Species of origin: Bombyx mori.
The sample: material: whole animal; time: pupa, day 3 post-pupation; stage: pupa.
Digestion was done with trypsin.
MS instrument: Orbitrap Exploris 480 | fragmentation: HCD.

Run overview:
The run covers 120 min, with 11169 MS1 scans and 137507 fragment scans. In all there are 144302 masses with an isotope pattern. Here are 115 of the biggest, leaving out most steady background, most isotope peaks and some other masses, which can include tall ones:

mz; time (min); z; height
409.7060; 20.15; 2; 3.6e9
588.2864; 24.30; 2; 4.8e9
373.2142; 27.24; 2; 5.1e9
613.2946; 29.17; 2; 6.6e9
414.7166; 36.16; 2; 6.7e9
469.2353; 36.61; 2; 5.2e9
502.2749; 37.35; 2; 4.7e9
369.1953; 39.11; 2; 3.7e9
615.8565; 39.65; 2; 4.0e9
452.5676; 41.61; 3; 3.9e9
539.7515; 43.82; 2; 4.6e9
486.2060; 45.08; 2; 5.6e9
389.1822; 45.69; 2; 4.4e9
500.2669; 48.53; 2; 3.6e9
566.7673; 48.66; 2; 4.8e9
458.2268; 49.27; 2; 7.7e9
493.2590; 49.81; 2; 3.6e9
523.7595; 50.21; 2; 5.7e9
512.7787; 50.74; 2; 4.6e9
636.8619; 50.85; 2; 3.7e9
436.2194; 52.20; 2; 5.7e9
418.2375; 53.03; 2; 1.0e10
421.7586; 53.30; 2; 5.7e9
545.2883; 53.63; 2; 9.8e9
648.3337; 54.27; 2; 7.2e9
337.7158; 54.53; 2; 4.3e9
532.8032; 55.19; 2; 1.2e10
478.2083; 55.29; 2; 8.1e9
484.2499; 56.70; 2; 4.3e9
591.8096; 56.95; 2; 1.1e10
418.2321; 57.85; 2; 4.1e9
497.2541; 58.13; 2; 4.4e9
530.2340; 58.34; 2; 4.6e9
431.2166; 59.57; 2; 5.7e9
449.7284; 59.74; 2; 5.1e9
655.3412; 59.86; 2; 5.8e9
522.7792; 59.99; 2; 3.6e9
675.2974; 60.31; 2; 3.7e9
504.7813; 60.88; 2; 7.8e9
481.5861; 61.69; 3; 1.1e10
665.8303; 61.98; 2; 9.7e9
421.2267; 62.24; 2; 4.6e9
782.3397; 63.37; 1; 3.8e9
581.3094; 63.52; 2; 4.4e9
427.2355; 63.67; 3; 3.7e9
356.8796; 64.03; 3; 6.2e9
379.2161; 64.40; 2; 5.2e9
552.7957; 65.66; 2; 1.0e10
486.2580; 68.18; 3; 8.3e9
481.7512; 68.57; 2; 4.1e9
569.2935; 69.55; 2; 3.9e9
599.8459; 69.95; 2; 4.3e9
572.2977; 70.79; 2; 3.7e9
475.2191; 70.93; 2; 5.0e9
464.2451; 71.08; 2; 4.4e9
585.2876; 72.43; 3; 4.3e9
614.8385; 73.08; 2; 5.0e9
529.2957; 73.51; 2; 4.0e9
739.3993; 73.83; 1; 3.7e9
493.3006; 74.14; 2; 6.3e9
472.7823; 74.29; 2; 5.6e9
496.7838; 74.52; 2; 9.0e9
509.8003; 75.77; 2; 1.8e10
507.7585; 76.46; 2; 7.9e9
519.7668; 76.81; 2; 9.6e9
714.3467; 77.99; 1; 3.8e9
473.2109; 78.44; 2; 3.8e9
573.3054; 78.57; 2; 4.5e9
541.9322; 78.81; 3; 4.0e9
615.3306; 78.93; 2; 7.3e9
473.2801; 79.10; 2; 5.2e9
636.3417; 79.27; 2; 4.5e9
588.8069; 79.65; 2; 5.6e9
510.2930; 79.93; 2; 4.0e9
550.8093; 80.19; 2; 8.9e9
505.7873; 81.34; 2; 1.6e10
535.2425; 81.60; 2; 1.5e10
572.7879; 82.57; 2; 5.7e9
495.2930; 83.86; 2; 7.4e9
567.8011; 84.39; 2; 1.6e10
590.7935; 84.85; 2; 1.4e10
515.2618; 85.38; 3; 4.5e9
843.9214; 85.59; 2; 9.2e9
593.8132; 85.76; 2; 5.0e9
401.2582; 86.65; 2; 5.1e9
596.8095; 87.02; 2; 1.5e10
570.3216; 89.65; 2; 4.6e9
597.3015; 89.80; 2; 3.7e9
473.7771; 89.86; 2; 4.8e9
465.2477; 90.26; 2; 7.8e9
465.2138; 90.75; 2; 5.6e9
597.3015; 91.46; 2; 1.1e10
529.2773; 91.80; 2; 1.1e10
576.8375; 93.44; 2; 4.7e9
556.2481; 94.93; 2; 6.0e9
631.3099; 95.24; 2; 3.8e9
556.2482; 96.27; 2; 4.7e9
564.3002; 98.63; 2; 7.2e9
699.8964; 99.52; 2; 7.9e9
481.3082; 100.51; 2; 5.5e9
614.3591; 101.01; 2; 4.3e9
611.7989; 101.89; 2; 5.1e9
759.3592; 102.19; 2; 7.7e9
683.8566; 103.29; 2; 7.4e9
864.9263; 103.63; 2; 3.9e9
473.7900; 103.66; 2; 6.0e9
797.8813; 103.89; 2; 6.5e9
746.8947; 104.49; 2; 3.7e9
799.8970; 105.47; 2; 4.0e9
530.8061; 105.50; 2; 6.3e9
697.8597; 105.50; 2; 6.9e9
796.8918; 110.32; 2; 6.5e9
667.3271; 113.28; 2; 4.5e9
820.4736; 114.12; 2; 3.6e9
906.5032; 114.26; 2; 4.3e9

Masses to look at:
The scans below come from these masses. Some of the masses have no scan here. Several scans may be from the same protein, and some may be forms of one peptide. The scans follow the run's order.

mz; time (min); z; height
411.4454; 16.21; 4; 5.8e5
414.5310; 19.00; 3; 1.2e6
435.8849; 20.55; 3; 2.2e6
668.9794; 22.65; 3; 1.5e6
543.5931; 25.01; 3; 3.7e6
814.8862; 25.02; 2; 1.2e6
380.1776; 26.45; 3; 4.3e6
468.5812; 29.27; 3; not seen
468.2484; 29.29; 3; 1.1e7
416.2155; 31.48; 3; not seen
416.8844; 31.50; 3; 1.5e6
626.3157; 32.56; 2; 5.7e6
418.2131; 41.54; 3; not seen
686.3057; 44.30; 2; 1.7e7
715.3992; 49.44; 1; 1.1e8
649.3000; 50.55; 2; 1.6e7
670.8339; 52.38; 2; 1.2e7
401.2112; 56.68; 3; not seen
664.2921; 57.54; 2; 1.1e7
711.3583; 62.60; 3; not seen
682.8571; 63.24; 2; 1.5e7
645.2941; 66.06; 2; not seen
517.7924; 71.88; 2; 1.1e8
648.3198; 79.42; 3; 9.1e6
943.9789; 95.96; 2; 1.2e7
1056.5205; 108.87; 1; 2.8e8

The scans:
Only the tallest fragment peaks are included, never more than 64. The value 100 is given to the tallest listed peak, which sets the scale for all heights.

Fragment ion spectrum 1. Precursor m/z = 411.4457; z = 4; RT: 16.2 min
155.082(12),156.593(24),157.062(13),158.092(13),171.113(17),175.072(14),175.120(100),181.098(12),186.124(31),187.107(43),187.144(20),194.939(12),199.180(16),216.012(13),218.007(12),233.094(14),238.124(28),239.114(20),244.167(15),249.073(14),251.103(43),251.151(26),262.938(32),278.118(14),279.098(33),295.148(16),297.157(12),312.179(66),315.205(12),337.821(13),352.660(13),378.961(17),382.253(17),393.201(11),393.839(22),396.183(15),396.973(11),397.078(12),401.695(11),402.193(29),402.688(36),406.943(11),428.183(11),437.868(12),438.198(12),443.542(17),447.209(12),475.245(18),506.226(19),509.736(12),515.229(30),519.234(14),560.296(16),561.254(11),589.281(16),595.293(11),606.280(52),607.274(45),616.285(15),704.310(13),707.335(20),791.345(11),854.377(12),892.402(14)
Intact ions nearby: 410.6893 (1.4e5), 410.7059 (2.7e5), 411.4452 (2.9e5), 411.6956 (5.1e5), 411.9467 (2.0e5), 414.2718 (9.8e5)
Assignment: EGKPTTHTSDNYHR
Reliability: 99%
Annotated peaks: 156.593 -> y2++ | 158.092 -> y1-NH3 | 175.120 -> y1 | 238.124 -> y3++ | 295.148 -> y4++ | 297.157 -> b3-H2O | 312.179 -> y2 | 352.660 -> y5++ | 396.183 -> y6++ | 406.943 -> parent-H2O++++ | 443.542 -> y11+++ | 475.245 -> y3 | 506.226 -> y8-H2O++ | 515.229 -> y8++ | 519.234 -> b10-NH3++ | 589.281 -> y4 | 607.274 -> y10-H2O++ | 616.285 -> y10++ | 704.310 -> y5 | 791.345 -> y6 | 892.402 -> y7

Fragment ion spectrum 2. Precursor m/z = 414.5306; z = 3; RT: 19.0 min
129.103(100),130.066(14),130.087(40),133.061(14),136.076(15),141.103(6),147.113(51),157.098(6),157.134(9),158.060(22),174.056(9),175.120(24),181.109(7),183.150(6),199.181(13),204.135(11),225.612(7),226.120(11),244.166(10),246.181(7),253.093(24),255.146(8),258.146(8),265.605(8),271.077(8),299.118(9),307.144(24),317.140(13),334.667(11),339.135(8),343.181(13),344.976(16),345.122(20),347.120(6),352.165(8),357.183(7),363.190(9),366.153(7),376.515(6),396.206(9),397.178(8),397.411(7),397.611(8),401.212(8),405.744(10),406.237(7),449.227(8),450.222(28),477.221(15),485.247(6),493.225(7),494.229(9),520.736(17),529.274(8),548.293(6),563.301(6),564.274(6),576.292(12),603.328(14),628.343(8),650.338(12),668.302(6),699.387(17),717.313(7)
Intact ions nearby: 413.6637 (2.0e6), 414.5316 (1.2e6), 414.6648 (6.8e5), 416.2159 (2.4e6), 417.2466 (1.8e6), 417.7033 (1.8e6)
Assignment: NPENHSISSEK
Reliability: 99%
Annotated peaks: 129.103 -> y1-H2O | 130.066 -> y2-NH3++ | 130.087 -> y1-NH3 | 147.113 -> y1 | 225.612 -> y4++ | 258.146 -> y2-H2O | 363.190 -> y3 | 376.515 -> y10+++ | 450.222 -> y4 | 563.301 -> y5 | 564.274 -> y10++ | 650.338 -> y6

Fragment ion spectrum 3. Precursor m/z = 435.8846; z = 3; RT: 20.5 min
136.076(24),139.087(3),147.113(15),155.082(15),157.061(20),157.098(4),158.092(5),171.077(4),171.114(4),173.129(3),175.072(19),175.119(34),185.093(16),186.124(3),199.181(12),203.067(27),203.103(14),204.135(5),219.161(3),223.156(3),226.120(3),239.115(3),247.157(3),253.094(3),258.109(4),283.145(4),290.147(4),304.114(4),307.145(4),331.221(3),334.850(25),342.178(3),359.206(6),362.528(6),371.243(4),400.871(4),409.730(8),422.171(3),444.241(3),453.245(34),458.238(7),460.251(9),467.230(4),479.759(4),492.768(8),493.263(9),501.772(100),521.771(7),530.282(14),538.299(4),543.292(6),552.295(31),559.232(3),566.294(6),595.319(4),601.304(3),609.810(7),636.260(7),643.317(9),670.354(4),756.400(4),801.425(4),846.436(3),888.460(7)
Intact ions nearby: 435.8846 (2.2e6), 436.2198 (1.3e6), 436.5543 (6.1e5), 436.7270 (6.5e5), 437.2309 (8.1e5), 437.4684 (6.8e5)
Assignment: SDTPSTTRPSTR
Reliability: 98%
Annotated peaks: 157.098 -> int(PS-CO) | 158.092 -> y1-NH3 | 175.072 -> a2 | 175.119 -> y1 | 185.093 -> int(PS) | 203.067 -> b2 | 203.103 -> int(TT) | 304.114 -> b3 | 334.850 -> y9+++ | 359.206 -> y6++ | 409.730 -> y7++ | 444.241 -> y8-H2O++ | 453.245 -> y8++ | 460.251 -> y4 | 492.768 -> y9-H2O++ | 493.263 -> y9-NH3++ | 501.772 -> y9++ | 543.292 -> y10-H2O++ | 552.295 -> y10++ | 609.810 -> y11++ | 801.425 -> y7-NH3 | 888.460 -> y8-NH3

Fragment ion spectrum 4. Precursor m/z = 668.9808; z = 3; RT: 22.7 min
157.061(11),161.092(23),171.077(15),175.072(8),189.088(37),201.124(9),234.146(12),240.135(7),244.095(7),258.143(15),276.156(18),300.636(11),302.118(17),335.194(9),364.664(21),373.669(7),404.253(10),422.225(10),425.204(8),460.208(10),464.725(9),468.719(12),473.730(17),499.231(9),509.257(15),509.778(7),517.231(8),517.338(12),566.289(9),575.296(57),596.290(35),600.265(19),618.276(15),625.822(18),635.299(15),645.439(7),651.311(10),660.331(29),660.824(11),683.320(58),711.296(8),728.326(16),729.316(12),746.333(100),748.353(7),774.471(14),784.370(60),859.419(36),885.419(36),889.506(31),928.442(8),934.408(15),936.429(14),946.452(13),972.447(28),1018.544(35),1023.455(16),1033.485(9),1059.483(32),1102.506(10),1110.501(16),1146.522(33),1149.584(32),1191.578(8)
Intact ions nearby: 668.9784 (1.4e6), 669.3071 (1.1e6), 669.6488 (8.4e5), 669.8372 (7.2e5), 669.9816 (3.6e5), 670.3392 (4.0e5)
Assignment: KTDDGTQISSSTTSSSSTSK
Reliability: 99%
Annotated peaks: 157.061 -> int(SS-H2O) | 175.072 -> int(SS) | 201.124 -> int(IS) | 234.146 -> y2 | 300.636 -> b6-H2O++ | 335.194 -> y3 | 364.664 -> b7-H2O++ | 373.669 -> b7++ | 422.225 -> y4 | 460.208 -> b4 | 464.725 -> b9-H2O++ | 473.730 -> b9++ | 509.257 -> y5 | 517.231 -> b5 | 596.290 -> y6 | 600.265 -> b6-H2O | 618.276 -> b6 | 683.320 -> y7 | 728.326 -> b7-H2O | 746.333 -> b7 | 784.370 -> y8 | 859.419 -> b8 | 885.419 -> y9 | 928.442 -> b9-H2O | 946.452 -> b9 | 972.447 -> y10 | 1033.485 -> b10 | 1059.483 -> y11 | 1102.506 -> b11-H2O | 1146.522 -> y12
Probably mixed in: STMEDEKLKEK, charge 2, m/z 669.34; its peaks: 189.088 -> b2 | 276.156 -> y2 | 404.253 -> y3 | 517.338 -> y4 | 774.471 -> y6 | 889.506 -> y7 | 1018.544 -> y8 | 1149.584 -> y9

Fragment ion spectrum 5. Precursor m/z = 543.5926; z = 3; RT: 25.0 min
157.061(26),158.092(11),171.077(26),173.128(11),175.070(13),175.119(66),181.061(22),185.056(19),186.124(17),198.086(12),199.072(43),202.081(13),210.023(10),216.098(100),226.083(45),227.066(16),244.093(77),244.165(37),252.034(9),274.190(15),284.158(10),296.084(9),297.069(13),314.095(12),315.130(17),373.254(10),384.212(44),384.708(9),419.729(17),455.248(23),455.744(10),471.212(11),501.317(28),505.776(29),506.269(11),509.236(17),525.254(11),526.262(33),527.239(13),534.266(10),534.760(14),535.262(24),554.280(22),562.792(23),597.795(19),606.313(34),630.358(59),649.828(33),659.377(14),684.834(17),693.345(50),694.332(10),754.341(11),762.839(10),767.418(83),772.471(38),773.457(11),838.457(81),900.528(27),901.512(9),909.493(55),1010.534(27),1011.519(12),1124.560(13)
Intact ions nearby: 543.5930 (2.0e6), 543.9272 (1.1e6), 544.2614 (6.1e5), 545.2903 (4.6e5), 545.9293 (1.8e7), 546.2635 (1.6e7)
Assignment: NESSSNTAAHEQVVR
Reliability: 99%
Annotated peaks: 157.061 -> int(SS-H2O) | 158.092 -> y1-NH3 | 175.070 -> int(SS) | 175.119 -> y1 | 202.081 -> int(SN) | 216.098 -> a2 | 226.083 -> b2-H2O | 227.066 -> b2-NH3 | 244.093 -> b2 | 274.190 -> y2 | 314.095 -> b3-NH3 | 373.254 -> y3 | 384.212 -> y6++ | 419.729 -> y7++ | 455.248 -> y8++ | 501.317 -> y4 | 505.776 -> y9++ | 554.280 -> y10-NH3++ | 562.792 -> y10++ | 597.795 -> y11-NH3++ | 606.313 -> y11++ | 630.358 -> y5 | 649.828 -> y12++ | 684.834 -> y13-NH3++ | 693.345 -> y13++ | 767.418 -> y6 | 838.457 -> y7 | 909.493 -> y8 | 1010.534 -> y9

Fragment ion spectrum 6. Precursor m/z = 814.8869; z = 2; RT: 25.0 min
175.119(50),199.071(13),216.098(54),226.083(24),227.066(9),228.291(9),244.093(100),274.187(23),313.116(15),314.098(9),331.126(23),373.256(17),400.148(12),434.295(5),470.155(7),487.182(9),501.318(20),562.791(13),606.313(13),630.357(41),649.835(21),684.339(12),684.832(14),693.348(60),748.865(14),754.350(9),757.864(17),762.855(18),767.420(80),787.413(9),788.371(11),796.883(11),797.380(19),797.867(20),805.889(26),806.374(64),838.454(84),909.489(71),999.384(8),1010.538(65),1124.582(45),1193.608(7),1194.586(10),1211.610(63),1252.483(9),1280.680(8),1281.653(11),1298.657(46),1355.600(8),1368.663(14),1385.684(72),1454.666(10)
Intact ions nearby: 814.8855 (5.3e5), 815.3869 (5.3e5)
The same neutral mass as scan 5, in a different charge state and at about the same time. The peaks in common include scan 5's y6, y7, y8, y9, y10++, y11++, y12++ and y13++.
Assignment: NESSSNTAAHEQVVR
Reliability: 99%
Annotated peaks: 175.119 -> y1 | 216.098 -> a2 | 226.083 -> b2-H2O | 227.066 -> b2-NH3 | 244.093 -> b2 | 274.187 -> y2 | 313.116 -> b3-H2O | 314.098 -> b3-NH3 | 331.126 -> b3 | 373.256 -> y3 | 400.148 -> b4-H2O | 487.182 -> b5-H2O | 501.318 -> y4 | 562.791 -> y10++ | 606.313 -> y11++ | 630.357 -> y5 | 649.835 -> y12++ | 684.339 -> y13-H2O++ | 684.832 -> y13-NH3++ | 693.348 -> y13++ | 748.865 -> y14-H2O++ | 757.864 -> y14++ | 767.420 -> y6 | 805.889 -> parent-H2O++ | 806.374 -> parent-NH3++ | 838.454 -> y7 | 909.489 -> y8 | 1010.538 -> y9 | 1124.582 -> y10 | 1193.608 -> y11-H2O | 1194.586 -> y11-NH3 | 1211.610 -> y11 | 1298.657 -> y12 | 1355.600 -> b13 | 1368.663 -> y13-NH3 | 1385.684 -> y13 | 1454.666 -> b14

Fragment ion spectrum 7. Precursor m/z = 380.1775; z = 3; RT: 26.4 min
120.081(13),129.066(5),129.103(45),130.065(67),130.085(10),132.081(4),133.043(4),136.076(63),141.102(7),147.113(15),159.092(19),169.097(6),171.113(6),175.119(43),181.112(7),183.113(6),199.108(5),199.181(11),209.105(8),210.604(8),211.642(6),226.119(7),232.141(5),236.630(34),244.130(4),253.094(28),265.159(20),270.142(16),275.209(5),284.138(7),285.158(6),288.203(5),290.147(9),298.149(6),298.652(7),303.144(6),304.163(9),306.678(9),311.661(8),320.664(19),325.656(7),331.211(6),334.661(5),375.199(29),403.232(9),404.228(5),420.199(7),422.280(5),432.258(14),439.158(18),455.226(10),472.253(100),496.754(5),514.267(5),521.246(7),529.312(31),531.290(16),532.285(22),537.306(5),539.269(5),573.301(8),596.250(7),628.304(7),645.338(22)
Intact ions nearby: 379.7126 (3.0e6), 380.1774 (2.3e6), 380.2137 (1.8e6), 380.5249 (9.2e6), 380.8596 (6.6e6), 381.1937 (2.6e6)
Assignment: HADDYDFKK
Reliability: 99%
Annotated peaks: 120.081 -> imm. F | 129.103 -> y1-H2O | 130.085 -> y1-NH3 | 136.076 -> imm. Y | 147.113 -> y1 | 181.112 -> a2 | 209.105 -> b2 | 211.642 -> y3++ | 275.209 -> y2 | 422.280 -> y3 | 439.158 -> b4 | 537.306 -> y4

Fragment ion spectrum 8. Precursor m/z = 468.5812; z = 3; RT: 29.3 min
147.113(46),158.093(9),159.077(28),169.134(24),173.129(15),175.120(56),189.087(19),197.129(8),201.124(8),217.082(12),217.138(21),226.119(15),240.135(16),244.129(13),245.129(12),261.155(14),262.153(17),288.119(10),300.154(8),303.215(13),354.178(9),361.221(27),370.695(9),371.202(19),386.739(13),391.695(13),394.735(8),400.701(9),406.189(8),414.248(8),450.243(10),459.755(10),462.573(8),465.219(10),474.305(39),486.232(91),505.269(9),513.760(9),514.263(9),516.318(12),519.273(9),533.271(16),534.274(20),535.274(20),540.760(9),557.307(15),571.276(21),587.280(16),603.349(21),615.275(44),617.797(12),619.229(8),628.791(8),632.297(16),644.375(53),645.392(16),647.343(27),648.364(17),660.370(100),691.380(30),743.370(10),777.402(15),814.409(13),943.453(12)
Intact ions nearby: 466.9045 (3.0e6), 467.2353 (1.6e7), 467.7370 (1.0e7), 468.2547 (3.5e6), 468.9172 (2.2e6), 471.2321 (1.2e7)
Assignment: RVDDEKGELVSR selected as M+1
Reliability: 99%
Annotated peaks: 158.093 -> y1-NH3 | 175.120 -> y1 | 245.129 -> y2-NH3 | 262.153 -> y2 | 300.154 -> int(GEL) | 354.178 -> b3-NH3 | 361.221 -> y3 | 371.202 -> b3 | 391.695 -> b7-H2O++ | 394.735 -> y7++ | 400.701 -> b7++ | 462.573 -> parent-NH3+++ | 465.219 -> b8++ | 474.305 -> y4 | 486.232 -> b4 | 587.280 -> a5 | 603.349 -> y5 | 615.275 -> b5 | 660.370 -> y6 | 743.370 -> b6

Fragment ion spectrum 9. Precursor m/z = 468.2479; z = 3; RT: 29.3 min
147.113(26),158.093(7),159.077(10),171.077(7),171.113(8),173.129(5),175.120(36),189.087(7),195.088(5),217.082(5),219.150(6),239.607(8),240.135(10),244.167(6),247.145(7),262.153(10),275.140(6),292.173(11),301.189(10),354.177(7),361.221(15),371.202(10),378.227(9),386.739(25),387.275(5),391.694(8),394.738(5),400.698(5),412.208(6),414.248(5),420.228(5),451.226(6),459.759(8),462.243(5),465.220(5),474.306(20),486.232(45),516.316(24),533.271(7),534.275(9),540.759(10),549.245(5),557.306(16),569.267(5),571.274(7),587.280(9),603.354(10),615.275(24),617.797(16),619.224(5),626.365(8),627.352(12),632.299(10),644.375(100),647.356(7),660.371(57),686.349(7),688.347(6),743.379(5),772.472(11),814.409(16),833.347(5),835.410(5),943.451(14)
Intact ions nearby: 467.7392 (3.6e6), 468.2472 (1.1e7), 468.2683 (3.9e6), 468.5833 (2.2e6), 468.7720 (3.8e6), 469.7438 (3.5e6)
Assignment: RVDDEKGELVSR
Reliability: 99%
Annotated peaks: 158.093 -> y1-NH3 | 175.120 -> y1 | 262.153 -> y2 | 354.177 -> b3-NH3 | 361.221 -> y3 | 371.202 -> b3 | 391.694 -> b7-H2O++ | 394.738 -> y7++ | 400.698 -> b7++ | 462.243 -> parent-H2O+++ | 465.220 -> b8++ | 474.306 -> y4 | 486.232 -> b4 | 587.280 -> a5 | 603.354 -> y5 | 615.275 -> b5 | 660.371 -> y6 | 743.379 -> b6
Probably mixed in: GLPGHEGAEGAQGPK, charge 3, m/z 468.90; its peaks: 147.113 -> y1 | 171.113 -> b2 | 244.167 -> y2 | 301.189 -> y3 | 557.306 -> y6 | 686.349 -> y7 | 814.409 -> y9 | 943.451 -> y10

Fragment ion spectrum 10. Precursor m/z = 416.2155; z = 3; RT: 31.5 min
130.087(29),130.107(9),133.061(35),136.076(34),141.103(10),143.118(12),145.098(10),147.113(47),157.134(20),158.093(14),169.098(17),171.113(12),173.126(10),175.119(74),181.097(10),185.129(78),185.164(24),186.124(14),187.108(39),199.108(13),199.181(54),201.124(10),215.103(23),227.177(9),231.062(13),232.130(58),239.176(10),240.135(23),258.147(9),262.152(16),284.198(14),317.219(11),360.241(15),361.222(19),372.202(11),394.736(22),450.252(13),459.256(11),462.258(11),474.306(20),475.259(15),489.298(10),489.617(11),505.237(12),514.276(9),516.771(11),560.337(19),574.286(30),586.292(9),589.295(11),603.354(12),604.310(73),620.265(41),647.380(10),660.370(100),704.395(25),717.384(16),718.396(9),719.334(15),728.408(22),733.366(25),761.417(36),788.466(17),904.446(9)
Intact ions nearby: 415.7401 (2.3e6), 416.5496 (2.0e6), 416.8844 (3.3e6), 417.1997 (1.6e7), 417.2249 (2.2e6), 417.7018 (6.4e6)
Against scan 9, this peptide measures about 156.10 Da lighter. The peaks in common include that scan's y1, y2, y3, y4, y5, y6 and y7++. Shifted by that mass: scan 9's b3 to 215.103 (b2 here).
Assignment: VDDEKGELVSR
Reliability: 99%
Annotated peaks: 158.093 -> y1-NH3 | 175.119 -> y1 | 187.108 -> a2 | 215.103 -> b2 | 262.152 -> y2 | 361.222 -> y3 | 394.736 -> y7++ | 450.252 -> y8-H2O++ | 459.256 -> y8++ | 474.306 -> y4 | 516.771 -> y9++ | 574.286 -> y10++ | 603.354 -> y5 | 660.370 -> y6 | 788.466 -> y7

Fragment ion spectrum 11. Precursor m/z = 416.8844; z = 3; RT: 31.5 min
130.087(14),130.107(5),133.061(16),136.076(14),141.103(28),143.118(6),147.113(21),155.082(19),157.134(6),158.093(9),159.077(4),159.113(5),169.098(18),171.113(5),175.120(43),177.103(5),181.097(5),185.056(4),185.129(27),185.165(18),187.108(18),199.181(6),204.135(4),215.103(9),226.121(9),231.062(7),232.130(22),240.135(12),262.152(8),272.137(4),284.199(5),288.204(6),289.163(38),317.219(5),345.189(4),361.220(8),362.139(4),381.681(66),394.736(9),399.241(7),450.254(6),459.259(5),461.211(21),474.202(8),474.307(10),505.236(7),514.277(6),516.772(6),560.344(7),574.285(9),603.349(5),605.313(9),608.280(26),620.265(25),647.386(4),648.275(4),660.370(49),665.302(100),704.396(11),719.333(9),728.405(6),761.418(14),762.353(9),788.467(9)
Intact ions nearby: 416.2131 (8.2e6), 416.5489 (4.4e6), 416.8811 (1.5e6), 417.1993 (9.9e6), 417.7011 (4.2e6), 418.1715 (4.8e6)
Assignment: VDDEKGELVSR selected as M+2
Reliability: 99%
Annotated peaks: 158.093 -> y1-NH3 | 175.120 -> y1 | 187.108 -> a2 | 215.103 -> b2 | 262.152 -> y2 | 361.220 -> y3 | 394.736 -> y7++ | 450.254 -> y8-H2O++ | 459.259 -> y8++ | 474.307 -> y4 | 516.772 -> y9++ | 574.285 -> y10++ | 603.349 -> y5 | 660.370 -> y6 | 788.467 -> y7

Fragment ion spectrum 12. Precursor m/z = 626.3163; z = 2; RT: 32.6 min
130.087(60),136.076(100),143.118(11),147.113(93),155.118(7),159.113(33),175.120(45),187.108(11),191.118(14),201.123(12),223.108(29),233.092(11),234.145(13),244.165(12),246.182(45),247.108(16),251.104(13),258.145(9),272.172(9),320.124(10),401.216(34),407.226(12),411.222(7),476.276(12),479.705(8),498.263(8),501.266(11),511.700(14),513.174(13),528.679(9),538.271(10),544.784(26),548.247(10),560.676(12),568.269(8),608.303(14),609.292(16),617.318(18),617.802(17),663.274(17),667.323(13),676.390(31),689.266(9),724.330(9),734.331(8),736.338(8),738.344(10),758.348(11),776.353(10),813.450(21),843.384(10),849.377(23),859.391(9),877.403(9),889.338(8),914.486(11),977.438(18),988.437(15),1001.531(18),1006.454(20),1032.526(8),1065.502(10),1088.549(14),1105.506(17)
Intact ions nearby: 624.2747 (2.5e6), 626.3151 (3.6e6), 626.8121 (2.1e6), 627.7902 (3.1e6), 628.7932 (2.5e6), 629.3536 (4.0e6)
Assignment: YSSTHSITEVK
Reliability: 99%
Annotated peaks: 130.087 -> y1-NH3 | 136.076 -> imm. Y | 147.113 -> y1 | 201.123 -> int(SI) | 223.108 -> a2 | 233.092 -> b2-H2O | 246.182 -> y2 | 251.104 -> b2 | 320.124 -> b3-H2O | 407.226 -> y7++ | 476.276 -> y4 | 501.266 -> y9++ | 544.784 -> y10++ | 617.318 -> parent-H2O++ | 617.802 -> parent-NH3++ | 663.274 -> b6 | 676.390 -> y6 | 758.348 -> b7-H2O | 776.353 -> b7 | 813.450 -> y7 | 859.391 -> b8-H2O | 877.403 -> b8 | 914.486 -> y8 | 988.437 -> b9-H2O | 1001.531 -> y9 | 1006.454 -> b9 | 1088.549 -> y10 | 1105.506 -> b10

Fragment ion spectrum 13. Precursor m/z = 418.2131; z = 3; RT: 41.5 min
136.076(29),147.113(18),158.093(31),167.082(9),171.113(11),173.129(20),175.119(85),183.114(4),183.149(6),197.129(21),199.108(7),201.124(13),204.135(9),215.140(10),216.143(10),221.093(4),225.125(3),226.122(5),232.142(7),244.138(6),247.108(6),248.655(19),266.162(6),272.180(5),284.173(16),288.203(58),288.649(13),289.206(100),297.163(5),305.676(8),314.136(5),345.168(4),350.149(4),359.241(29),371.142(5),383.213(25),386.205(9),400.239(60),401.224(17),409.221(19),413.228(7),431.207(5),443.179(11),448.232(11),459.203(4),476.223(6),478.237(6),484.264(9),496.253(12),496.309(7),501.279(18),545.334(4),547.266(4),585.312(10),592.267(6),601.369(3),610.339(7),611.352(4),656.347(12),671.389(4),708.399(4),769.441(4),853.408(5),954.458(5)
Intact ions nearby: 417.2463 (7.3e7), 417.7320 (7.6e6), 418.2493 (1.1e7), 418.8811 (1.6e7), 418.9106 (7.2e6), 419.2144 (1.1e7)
Assignment: VTPTDEIPDHK selected as M+1
Reliability: 90%
Annotated peaks: 147.113 -> y1 | 173.129 -> a2 | 183.114 -> b2-H2O | 201.124 -> b2 | 266.162 -> y2-H2O | 284.173 -> y2 | 478.237 -> y4-H2O | 496.253 -> y4 | 853.408 -> y7 | 954.458 -> y8

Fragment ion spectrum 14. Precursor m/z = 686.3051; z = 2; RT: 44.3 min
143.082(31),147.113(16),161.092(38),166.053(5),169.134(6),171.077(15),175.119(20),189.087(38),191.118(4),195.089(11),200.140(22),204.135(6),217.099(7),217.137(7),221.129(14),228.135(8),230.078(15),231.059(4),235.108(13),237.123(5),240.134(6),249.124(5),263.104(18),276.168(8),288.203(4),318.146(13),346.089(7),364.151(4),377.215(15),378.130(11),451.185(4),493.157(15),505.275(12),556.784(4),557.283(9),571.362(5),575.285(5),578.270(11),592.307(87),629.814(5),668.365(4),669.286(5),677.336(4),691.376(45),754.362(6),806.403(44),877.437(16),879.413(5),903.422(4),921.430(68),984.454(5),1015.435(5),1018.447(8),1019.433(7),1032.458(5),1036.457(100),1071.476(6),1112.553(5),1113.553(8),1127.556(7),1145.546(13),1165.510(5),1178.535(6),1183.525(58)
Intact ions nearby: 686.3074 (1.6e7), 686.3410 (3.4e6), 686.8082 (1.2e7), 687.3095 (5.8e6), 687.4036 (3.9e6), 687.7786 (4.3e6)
Assignment: STFDDDVSQTTR
Reliability: 99%
Annotated peaks: 161.092 -> a2 | 171.077 -> b2-H2O | 175.119 -> y1 | 189.087 -> b2 | 221.129 -> int(TF-CO) | 235.108 -> int(FD-CO) | 249.124 -> int(TF) | 263.104 -> int(FD) | 276.168 -> y2 | 318.146 -> b3-H2O | 346.089 -> int(DDD) | 364.151 -> int(TFD) | 377.215 -> y3 | 378.130 -> int(FDD) | 451.185 -> b4 | 493.157 -> int(FDDD) | 505.275 -> y4 | 575.285 -> y5-NH3 | 592.307 -> y5 | 691.376 -> y6 | 806.403 -> y7 | 903.422 -> y8-H2O | 921.430 -> y8 | 1018.447 -> y9-H2O | 1019.433 -> y9-NH3 | 1036.457 -> y9 | 1165.510 -> y10-H2O | 1183.525 -> y10

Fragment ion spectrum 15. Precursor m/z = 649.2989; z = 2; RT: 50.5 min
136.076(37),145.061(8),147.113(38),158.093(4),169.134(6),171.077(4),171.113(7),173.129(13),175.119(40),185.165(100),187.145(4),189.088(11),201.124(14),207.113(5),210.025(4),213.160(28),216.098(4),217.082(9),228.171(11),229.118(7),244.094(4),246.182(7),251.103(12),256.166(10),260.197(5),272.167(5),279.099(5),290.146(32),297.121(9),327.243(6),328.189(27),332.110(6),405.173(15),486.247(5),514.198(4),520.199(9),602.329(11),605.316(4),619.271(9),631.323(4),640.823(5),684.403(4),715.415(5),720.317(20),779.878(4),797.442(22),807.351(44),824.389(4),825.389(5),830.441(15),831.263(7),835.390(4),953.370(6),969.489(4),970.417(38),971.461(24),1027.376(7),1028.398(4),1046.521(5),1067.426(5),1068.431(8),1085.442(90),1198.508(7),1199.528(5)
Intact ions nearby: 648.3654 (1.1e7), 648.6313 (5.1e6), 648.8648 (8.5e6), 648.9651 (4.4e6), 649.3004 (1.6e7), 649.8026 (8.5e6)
Assignment: VIDYSTVDDDR
Reliability: 99%
Annotated peaks: 136.076 -> imm. Y | 158.093 -> y1-NH3 | 171.077 -> int(ST-H2O) | 173.129 -> int(TV-CO) | 175.119 -> y1 | 185.165 -> a2 | 189.088 -> int(ST) | 201.124 -> int(TV) | 213.160 -> b2 | 229.118 -> int(ID) | 251.103 -> int(YS) | 279.099 -> int(DY) | 290.146 -> y2 | 328.189 -> b3 | 405.173 -> y3 | 520.199 -> y4 | 619.271 -> y5 | 720.317 -> y6 | 807.351 -> y7 | 970.417 -> y8 | 1067.426 -> y9-H2O | 1085.442 -> y9

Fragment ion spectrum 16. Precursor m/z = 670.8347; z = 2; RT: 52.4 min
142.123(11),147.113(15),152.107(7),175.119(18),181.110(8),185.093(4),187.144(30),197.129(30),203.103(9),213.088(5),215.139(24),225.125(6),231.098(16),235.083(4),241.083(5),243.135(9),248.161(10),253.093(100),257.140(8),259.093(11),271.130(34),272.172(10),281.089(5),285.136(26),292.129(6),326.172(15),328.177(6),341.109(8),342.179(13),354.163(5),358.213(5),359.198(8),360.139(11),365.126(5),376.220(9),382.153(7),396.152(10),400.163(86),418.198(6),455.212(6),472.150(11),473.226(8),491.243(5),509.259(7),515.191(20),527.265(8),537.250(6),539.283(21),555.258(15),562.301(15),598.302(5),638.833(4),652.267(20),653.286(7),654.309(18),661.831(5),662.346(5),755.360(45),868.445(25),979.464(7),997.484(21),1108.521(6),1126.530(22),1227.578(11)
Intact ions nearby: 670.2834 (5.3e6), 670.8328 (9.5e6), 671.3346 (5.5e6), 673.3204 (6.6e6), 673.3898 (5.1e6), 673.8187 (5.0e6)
Assignment: LTEEITDYQTK
Reliability: 99%
Annotated peaks: 147.113 -> y1 | 187.144 -> a2 | 197.129 -> b2-H2O | 215.139 -> b2 | 248.161 -> y2 | 326.172 -> b3-H2O | 358.213 -> y3-H2O | 359.198 -> y3-NH3 | 360.139 -> int(TEE) | 376.220 -> y3 | 455.212 -> b4-H2O | 473.226 -> b4 | 539.283 -> y4 | 555.258 -> y9-NH3++ | 654.309 -> y5 | 661.831 -> parent-H2O++ | 755.360 -> y6 | 868.445 -> y7 | 997.484 -> y8 | 1108.521 -> y9-H2O | 1126.530 -> y9 | 1227.578 -> y10

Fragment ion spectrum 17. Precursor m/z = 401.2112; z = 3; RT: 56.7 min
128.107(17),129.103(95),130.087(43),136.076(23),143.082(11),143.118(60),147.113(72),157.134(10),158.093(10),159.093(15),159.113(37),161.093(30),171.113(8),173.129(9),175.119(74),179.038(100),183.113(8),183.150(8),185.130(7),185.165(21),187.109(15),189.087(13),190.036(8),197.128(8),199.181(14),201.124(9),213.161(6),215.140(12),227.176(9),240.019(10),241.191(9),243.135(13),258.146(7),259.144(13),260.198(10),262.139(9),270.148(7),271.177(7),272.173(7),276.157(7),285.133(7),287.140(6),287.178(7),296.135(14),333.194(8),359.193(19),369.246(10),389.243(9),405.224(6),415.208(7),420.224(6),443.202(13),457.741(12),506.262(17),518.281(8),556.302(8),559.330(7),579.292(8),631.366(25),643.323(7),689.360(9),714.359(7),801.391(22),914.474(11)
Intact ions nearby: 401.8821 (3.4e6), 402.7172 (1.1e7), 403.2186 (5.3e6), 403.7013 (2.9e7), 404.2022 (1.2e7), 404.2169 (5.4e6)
Assignment: TSVLSAHFPDK
Reliability: 99%
Annotated peaks: 129.103 -> y1-H2O | 130.087 -> y1-NH3 | 147.113 -> y1 | 161.093 -> a2 | 189.087 -> b2 | 262.139 -> y2 | 270.148 -> b3-H2O | 296.135 -> int(SAH) | 359.193 -> y3 | 443.202 -> int(SAHF) | 457.741 -> y8++ | 506.262 -> y4 | 643.323 -> y5 | 714.359 -> y6 | 801.391 -> y7 | 914.474 -> y8

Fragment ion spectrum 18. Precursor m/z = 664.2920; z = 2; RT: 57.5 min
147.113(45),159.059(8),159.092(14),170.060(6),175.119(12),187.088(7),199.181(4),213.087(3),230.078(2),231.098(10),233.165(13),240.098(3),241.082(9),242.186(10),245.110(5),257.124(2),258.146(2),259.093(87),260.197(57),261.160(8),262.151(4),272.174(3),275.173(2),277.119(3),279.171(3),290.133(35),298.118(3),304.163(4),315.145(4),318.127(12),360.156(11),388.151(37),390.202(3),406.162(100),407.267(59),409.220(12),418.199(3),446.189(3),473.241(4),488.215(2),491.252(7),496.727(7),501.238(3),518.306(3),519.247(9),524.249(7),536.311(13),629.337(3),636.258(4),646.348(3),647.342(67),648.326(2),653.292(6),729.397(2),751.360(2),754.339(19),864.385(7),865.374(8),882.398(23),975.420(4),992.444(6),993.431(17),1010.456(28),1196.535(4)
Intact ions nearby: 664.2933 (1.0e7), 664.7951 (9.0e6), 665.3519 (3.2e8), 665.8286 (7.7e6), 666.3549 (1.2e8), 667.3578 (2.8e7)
Assignment: MWQQTEDFSR
Reliability: 99%
Annotated peaks: 159.092 -> imm. W | 175.119 -> y1 | 262.151 -> y2 | 290.133 -> a2 | 318.127 -> b2 | 409.220 -> y3 | 446.189 -> b3 | 496.727 -> y8-H2O++ | 524.249 -> y4 | 636.258 -> y5-NH3 | 653.292 -> y5 | 754.339 -> y6 | 864.385 -> y7-H2O | 865.374 -> y7-NH3 | 882.398 -> y7 | 992.444 -> y8-H2O | 993.431 -> y8-NH3 | 1010.456 -> y8 | 1196.535 -> y9

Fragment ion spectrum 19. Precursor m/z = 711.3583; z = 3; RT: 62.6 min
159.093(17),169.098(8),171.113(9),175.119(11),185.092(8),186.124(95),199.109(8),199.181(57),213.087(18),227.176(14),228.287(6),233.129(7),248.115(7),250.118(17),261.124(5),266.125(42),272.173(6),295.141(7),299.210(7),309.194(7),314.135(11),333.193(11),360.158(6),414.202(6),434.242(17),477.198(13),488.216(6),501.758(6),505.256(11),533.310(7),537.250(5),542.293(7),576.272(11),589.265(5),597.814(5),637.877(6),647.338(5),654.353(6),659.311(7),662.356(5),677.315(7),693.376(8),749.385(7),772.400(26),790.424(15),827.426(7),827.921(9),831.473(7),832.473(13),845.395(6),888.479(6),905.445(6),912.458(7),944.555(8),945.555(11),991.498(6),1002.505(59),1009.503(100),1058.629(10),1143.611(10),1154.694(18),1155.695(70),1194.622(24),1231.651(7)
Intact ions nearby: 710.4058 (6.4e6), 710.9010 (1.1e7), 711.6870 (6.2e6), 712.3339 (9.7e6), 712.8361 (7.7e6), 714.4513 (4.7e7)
Assignment: TPDFQPSQTKPDQLNYPR
Reliability: 90%
Annotated peaks: 171.113 -> a2 | 175.119 -> y1 | 199.109 -> b2 | 272.173 -> y2 | 314.135 -> b3 | 501.758 -> y8++ | 589.265 -> b5 | 662.356 -> y5 | 772.400 -> y13++ | 790.424 -> y6 | 827.426 -> y14-H2O++ | 827.921 -> y14-NH3++ | 905.445 -> y7 | 1002.505 -> y8 | 1231.651 -> y10

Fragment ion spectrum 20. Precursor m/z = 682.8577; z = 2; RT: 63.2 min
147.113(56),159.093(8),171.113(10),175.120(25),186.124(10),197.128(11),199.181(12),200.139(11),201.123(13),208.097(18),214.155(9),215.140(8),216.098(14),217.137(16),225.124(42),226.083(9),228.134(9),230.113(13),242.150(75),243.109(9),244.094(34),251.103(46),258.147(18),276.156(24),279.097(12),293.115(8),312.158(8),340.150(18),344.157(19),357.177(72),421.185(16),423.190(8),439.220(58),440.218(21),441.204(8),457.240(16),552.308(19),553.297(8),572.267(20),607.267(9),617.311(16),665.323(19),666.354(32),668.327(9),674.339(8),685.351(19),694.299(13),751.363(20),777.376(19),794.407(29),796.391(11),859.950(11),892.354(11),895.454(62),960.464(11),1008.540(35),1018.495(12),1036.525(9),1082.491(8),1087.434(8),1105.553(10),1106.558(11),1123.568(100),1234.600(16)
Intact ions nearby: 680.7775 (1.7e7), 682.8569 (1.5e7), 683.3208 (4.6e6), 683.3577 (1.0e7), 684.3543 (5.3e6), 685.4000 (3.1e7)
Assignment: LQDLTQNIYEK
Reliability: 99%
Annotated peaks: 147.113 -> y1 | 197.128 -> int(LT-H2O) | 200.139 -> int(NI-CO) | 214.155 -> a2 | 215.140 -> int(LT) | 216.098 -> int(QD-CO) | 225.124 -> b2-NH3 | 228.134 -> int(NI) | 230.113 -> int(TQ) | 242.150 -> b2 | 243.109 -> int(QN) | 244.094 -> int(QD) | 258.147 -> y2-H2O | 276.156 -> y2 | 293.115 -> int(YE) | 340.150 -> b3-NH3 | 344.157 -> int(TQN) | 357.177 -> b3 | 439.220 -> y3 | 457.240 -> int(LTQN) | 552.308 -> y4 | 553.297 -> b5-H2O | 617.311 -> y10-H2O++ | 666.354 -> y5 | 674.339 -> parent-NH3++ | 777.376 -> y6-NH3 | 794.407 -> y6 | 796.391 -> b7-NH3 | 895.454 -> y7 | 1008.540 -> y8 | 1105.553 -> y9-H2O | 1106.558 -> y9-H2O isotope | 1123.568 -> y9 | 1234.600 -> y10-NH3

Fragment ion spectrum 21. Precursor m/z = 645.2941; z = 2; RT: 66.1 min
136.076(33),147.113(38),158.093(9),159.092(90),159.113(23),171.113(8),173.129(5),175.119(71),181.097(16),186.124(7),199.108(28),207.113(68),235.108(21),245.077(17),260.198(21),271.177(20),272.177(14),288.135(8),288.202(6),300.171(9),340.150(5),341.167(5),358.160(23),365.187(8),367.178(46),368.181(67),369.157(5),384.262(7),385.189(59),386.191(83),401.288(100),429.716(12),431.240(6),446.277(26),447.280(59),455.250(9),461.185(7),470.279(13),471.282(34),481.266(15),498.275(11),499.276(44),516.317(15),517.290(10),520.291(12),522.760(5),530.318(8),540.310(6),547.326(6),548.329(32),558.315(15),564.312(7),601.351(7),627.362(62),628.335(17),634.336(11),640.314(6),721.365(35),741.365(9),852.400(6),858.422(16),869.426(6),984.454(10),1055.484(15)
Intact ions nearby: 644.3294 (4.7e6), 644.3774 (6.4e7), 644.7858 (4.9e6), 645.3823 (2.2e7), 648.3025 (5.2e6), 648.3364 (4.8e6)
Assignment: SFADQTFQSMK
Reliability: 90%
Annotated peaks: 147.113 -> y1 | 207.113 -> a2 | 235.108 -> b2 | 288.135 -> b3-H2O | 365.187 -> y3 | 640.314 -> y5 | 741.365 -> y6 | 852.400 -> y7-NH3 | 869.426 -> y7 | 984.454 -> y8 | 1055.484 -> y9

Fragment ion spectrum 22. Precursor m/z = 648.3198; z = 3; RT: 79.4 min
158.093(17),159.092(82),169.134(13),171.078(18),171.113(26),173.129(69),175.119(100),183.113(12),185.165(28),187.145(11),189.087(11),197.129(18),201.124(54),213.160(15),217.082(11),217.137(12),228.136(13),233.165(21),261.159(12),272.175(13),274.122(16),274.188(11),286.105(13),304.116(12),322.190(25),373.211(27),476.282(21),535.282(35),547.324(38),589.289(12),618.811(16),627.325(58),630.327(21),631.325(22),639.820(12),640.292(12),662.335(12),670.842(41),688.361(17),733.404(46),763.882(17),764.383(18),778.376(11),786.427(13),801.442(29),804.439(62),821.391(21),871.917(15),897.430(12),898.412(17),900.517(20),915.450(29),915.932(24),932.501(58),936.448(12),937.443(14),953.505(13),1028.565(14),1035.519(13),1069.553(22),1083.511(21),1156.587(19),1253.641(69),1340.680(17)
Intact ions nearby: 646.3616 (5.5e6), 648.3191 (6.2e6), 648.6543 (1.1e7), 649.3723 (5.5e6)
Assignment: ISTDWSPSHQAWASTLR
Reliability: 99%
Annotated peaks: 158.093 -> y1-NH3 | 159.092 -> imm. W | 171.078 -> int(ST-H2O) | 173.129 -> a2 | 175.119 -> y1 | 183.113 -> b2-H2O | 189.087 -> int(ST) | 201.124 -> b2 | 217.082 -> int(TD) | 274.122 -> int(WS) | 286.105 -> int(STD-H2O) | 304.116 -> int(STD) | 373.211 -> int(ASTL) | 476.282 -> y4 | 535.282 -> y9++ | 547.324 -> y5 | 618.811 -> y11-NH3++ | 627.325 -> y11++ | 662.335 -> y12-NH3++ | 670.842 -> y12++ | 733.404 -> y6 | 763.882 -> y13++ | 764.383 -> y13++ isotope | 786.427 -> y7-H2O | 804.439 -> y7 | 821.391 -> y14++ | 871.917 -> y15++ | 932.501 -> y8 | 1069.553 -> y9 | 1156.587 -> y10 | 1253.641 -> y11 | 1340.680 -> y12

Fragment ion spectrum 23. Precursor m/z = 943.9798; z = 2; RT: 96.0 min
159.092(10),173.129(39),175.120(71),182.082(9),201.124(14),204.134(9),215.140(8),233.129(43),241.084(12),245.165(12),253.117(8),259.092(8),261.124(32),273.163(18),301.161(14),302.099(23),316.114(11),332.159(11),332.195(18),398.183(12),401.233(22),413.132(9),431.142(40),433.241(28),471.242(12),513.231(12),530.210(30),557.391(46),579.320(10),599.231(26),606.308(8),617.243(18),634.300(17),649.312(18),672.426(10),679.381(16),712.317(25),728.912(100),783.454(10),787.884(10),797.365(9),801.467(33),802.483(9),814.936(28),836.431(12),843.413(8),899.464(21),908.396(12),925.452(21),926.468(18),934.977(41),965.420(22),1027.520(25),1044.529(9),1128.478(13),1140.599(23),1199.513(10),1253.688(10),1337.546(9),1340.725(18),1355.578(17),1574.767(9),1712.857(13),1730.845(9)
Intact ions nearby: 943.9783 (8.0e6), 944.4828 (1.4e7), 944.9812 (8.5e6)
Assignment: (+42.01)-SEGDVSLIQDEDLLRR
Reliability: 99%
Annotated peaks: 173.129 -> int(SL-CO) | 175.120 -> y1 | 201.124 -> int(SL) | 241.084 -> b2-H2O | 259.092 -> b2 | 302.099 -> int(EGD) | 316.114 -> b3 | 413.132 -> b4-H2O | 431.142 -> b4 | 530.210 -> b5 | 557.391 -> y4 | 579.320 -> y9++ | 599.231 -> b6-H2O | 617.243 -> b6 | 672.426 -> y5 | 679.381 -> y11++ | 712.317 -> b7-H2O | 728.912 -> y12++ | 783.454 -> y6-H2O | 801.467 -> y6 | 814.936 -> y14++ | 843.413 -> b8 | 899.464 -> y7-NH3 | 934.977 -> parent-H2O++ | 1027.520 -> y8-NH3 | 1140.599 -> y9-NH3 | 1253.688 -> y10-NH3 | 1340.725 -> y11-NH3 | 1712.857 -> b15

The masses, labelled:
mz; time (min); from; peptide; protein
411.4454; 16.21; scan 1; EGKPTTHTSDNYHR; Calponin-homology (CH) domain-containing protein (A0A8R2LWU6)
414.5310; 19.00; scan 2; NPENHSISSEK; Calponin-homology (CH) domain-containing protein (A0A8R2LWU6)
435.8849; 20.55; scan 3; SDTPSTTRPSTR; Calponin-homology (CH) domain-containing protein (A0A8R2LWU6)
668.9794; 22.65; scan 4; KTDDGTQISSSTTSSSSTSK; Calponin-homology (CH) domain-containing protein (A0A8R2LWU6)
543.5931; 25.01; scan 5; NESSSNTAAHEQVVR; Calponin-homology (CH) domain-containing protein (A0A8R2LWU6)
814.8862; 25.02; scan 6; NESSSNTAAHEQVVR; Calponin-homology (CH) domain-containing protein (A0A8R2LWU6)
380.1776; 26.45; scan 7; HADDYDFKK; Calponin-homology (CH) domain-containing protein (A0A8R2LWU6)
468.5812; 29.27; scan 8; RVDDEKGELVSR selected as M+1; Calponin-homology (CH) domain-containing protein (A0A8R2LWU6)
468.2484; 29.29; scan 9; RVDDEKGELVSR; Calponin-homology (CH) domain-containing protein (A0A8R2LWU6)
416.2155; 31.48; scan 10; VDDEKGELVSR; Calponin-homology (CH) domain-containing protein (A0A8R2LWU6)
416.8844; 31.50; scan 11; VDDEKGELVSR selected as M+2; Calponin-homology (CH) domain-containing protein (A0A8R2LWU6)
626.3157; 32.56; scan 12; YSSTHSITEVK; Calponin-homology (CH) domain-containing protein (A0A8R2LWU6)
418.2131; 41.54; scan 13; VTPTDEIPDHK selected as M+1; Calponin-homology (CH) domain-containing protein (A0A8R2LWU6)
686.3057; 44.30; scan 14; STFDDDVSQTTR; Calponin-homology (CH) domain-containing protein (A0A8R2LWU6)
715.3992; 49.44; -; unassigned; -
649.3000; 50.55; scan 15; VIDYSTVDDDR; Calponin-homology (CH) domain-containing protein (A0A8R2LWU6)
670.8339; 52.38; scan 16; LTEEITDYQTK; Calponin-homology (CH) domain-containing protein (A0A8R2LWU6)
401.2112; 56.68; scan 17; TSVLSAHFPDK; Calponin-homology (CH) domain-containing protein (A0A8R2LWU6)
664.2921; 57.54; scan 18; MWQQTEDFSR; Calponin-homology (CH) domain-containing protein (A0A8R2LWU6)
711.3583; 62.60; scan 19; TPDFQPSQTKPDQLNYPR; Calponin-homology (CH) domain-containing protein (A0A8R2LWU6)
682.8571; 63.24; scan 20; LQDLTQNIYEK; Calponin-homology (CH) domain-containing protein (A0A8R2LWU6)
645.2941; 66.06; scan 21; SFADQTFQSMK; Calponin-homology (CH) domain-containing protein (A0A8R2LWU6)
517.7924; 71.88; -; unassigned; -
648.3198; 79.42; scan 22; ISTDWSPSHQAWASTLR; Calponin-homology (CH) domain-containing protein (A0A8R2LWU6)
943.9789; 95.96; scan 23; (+42.01)-SEGDVSLIQDEDLLRR; Calponin-homology (CH) domain-containing protein (A0A8R2LWU6)
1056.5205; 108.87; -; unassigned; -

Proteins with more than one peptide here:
- Scans 1, 2, 3, 4, 5, 6, 7, 8, 9, 10, 11, 12, 13, 14, 15, 16, 17, 18, 19, 20, 21, 22 and 23: 20 peptides of Calponin-homology (CH) domain-containing protein (A0A8R2LWU6). These scans cover residues 2-27, 69-79, 167-201, 240-251, 333-341, 438-449, 458-468, 543-571, 649-659, 741-758, 938-951, 1094-1104, 1129-1139, 1311-1321, 1422-1432 and 1445-1455 of its 3969 residues.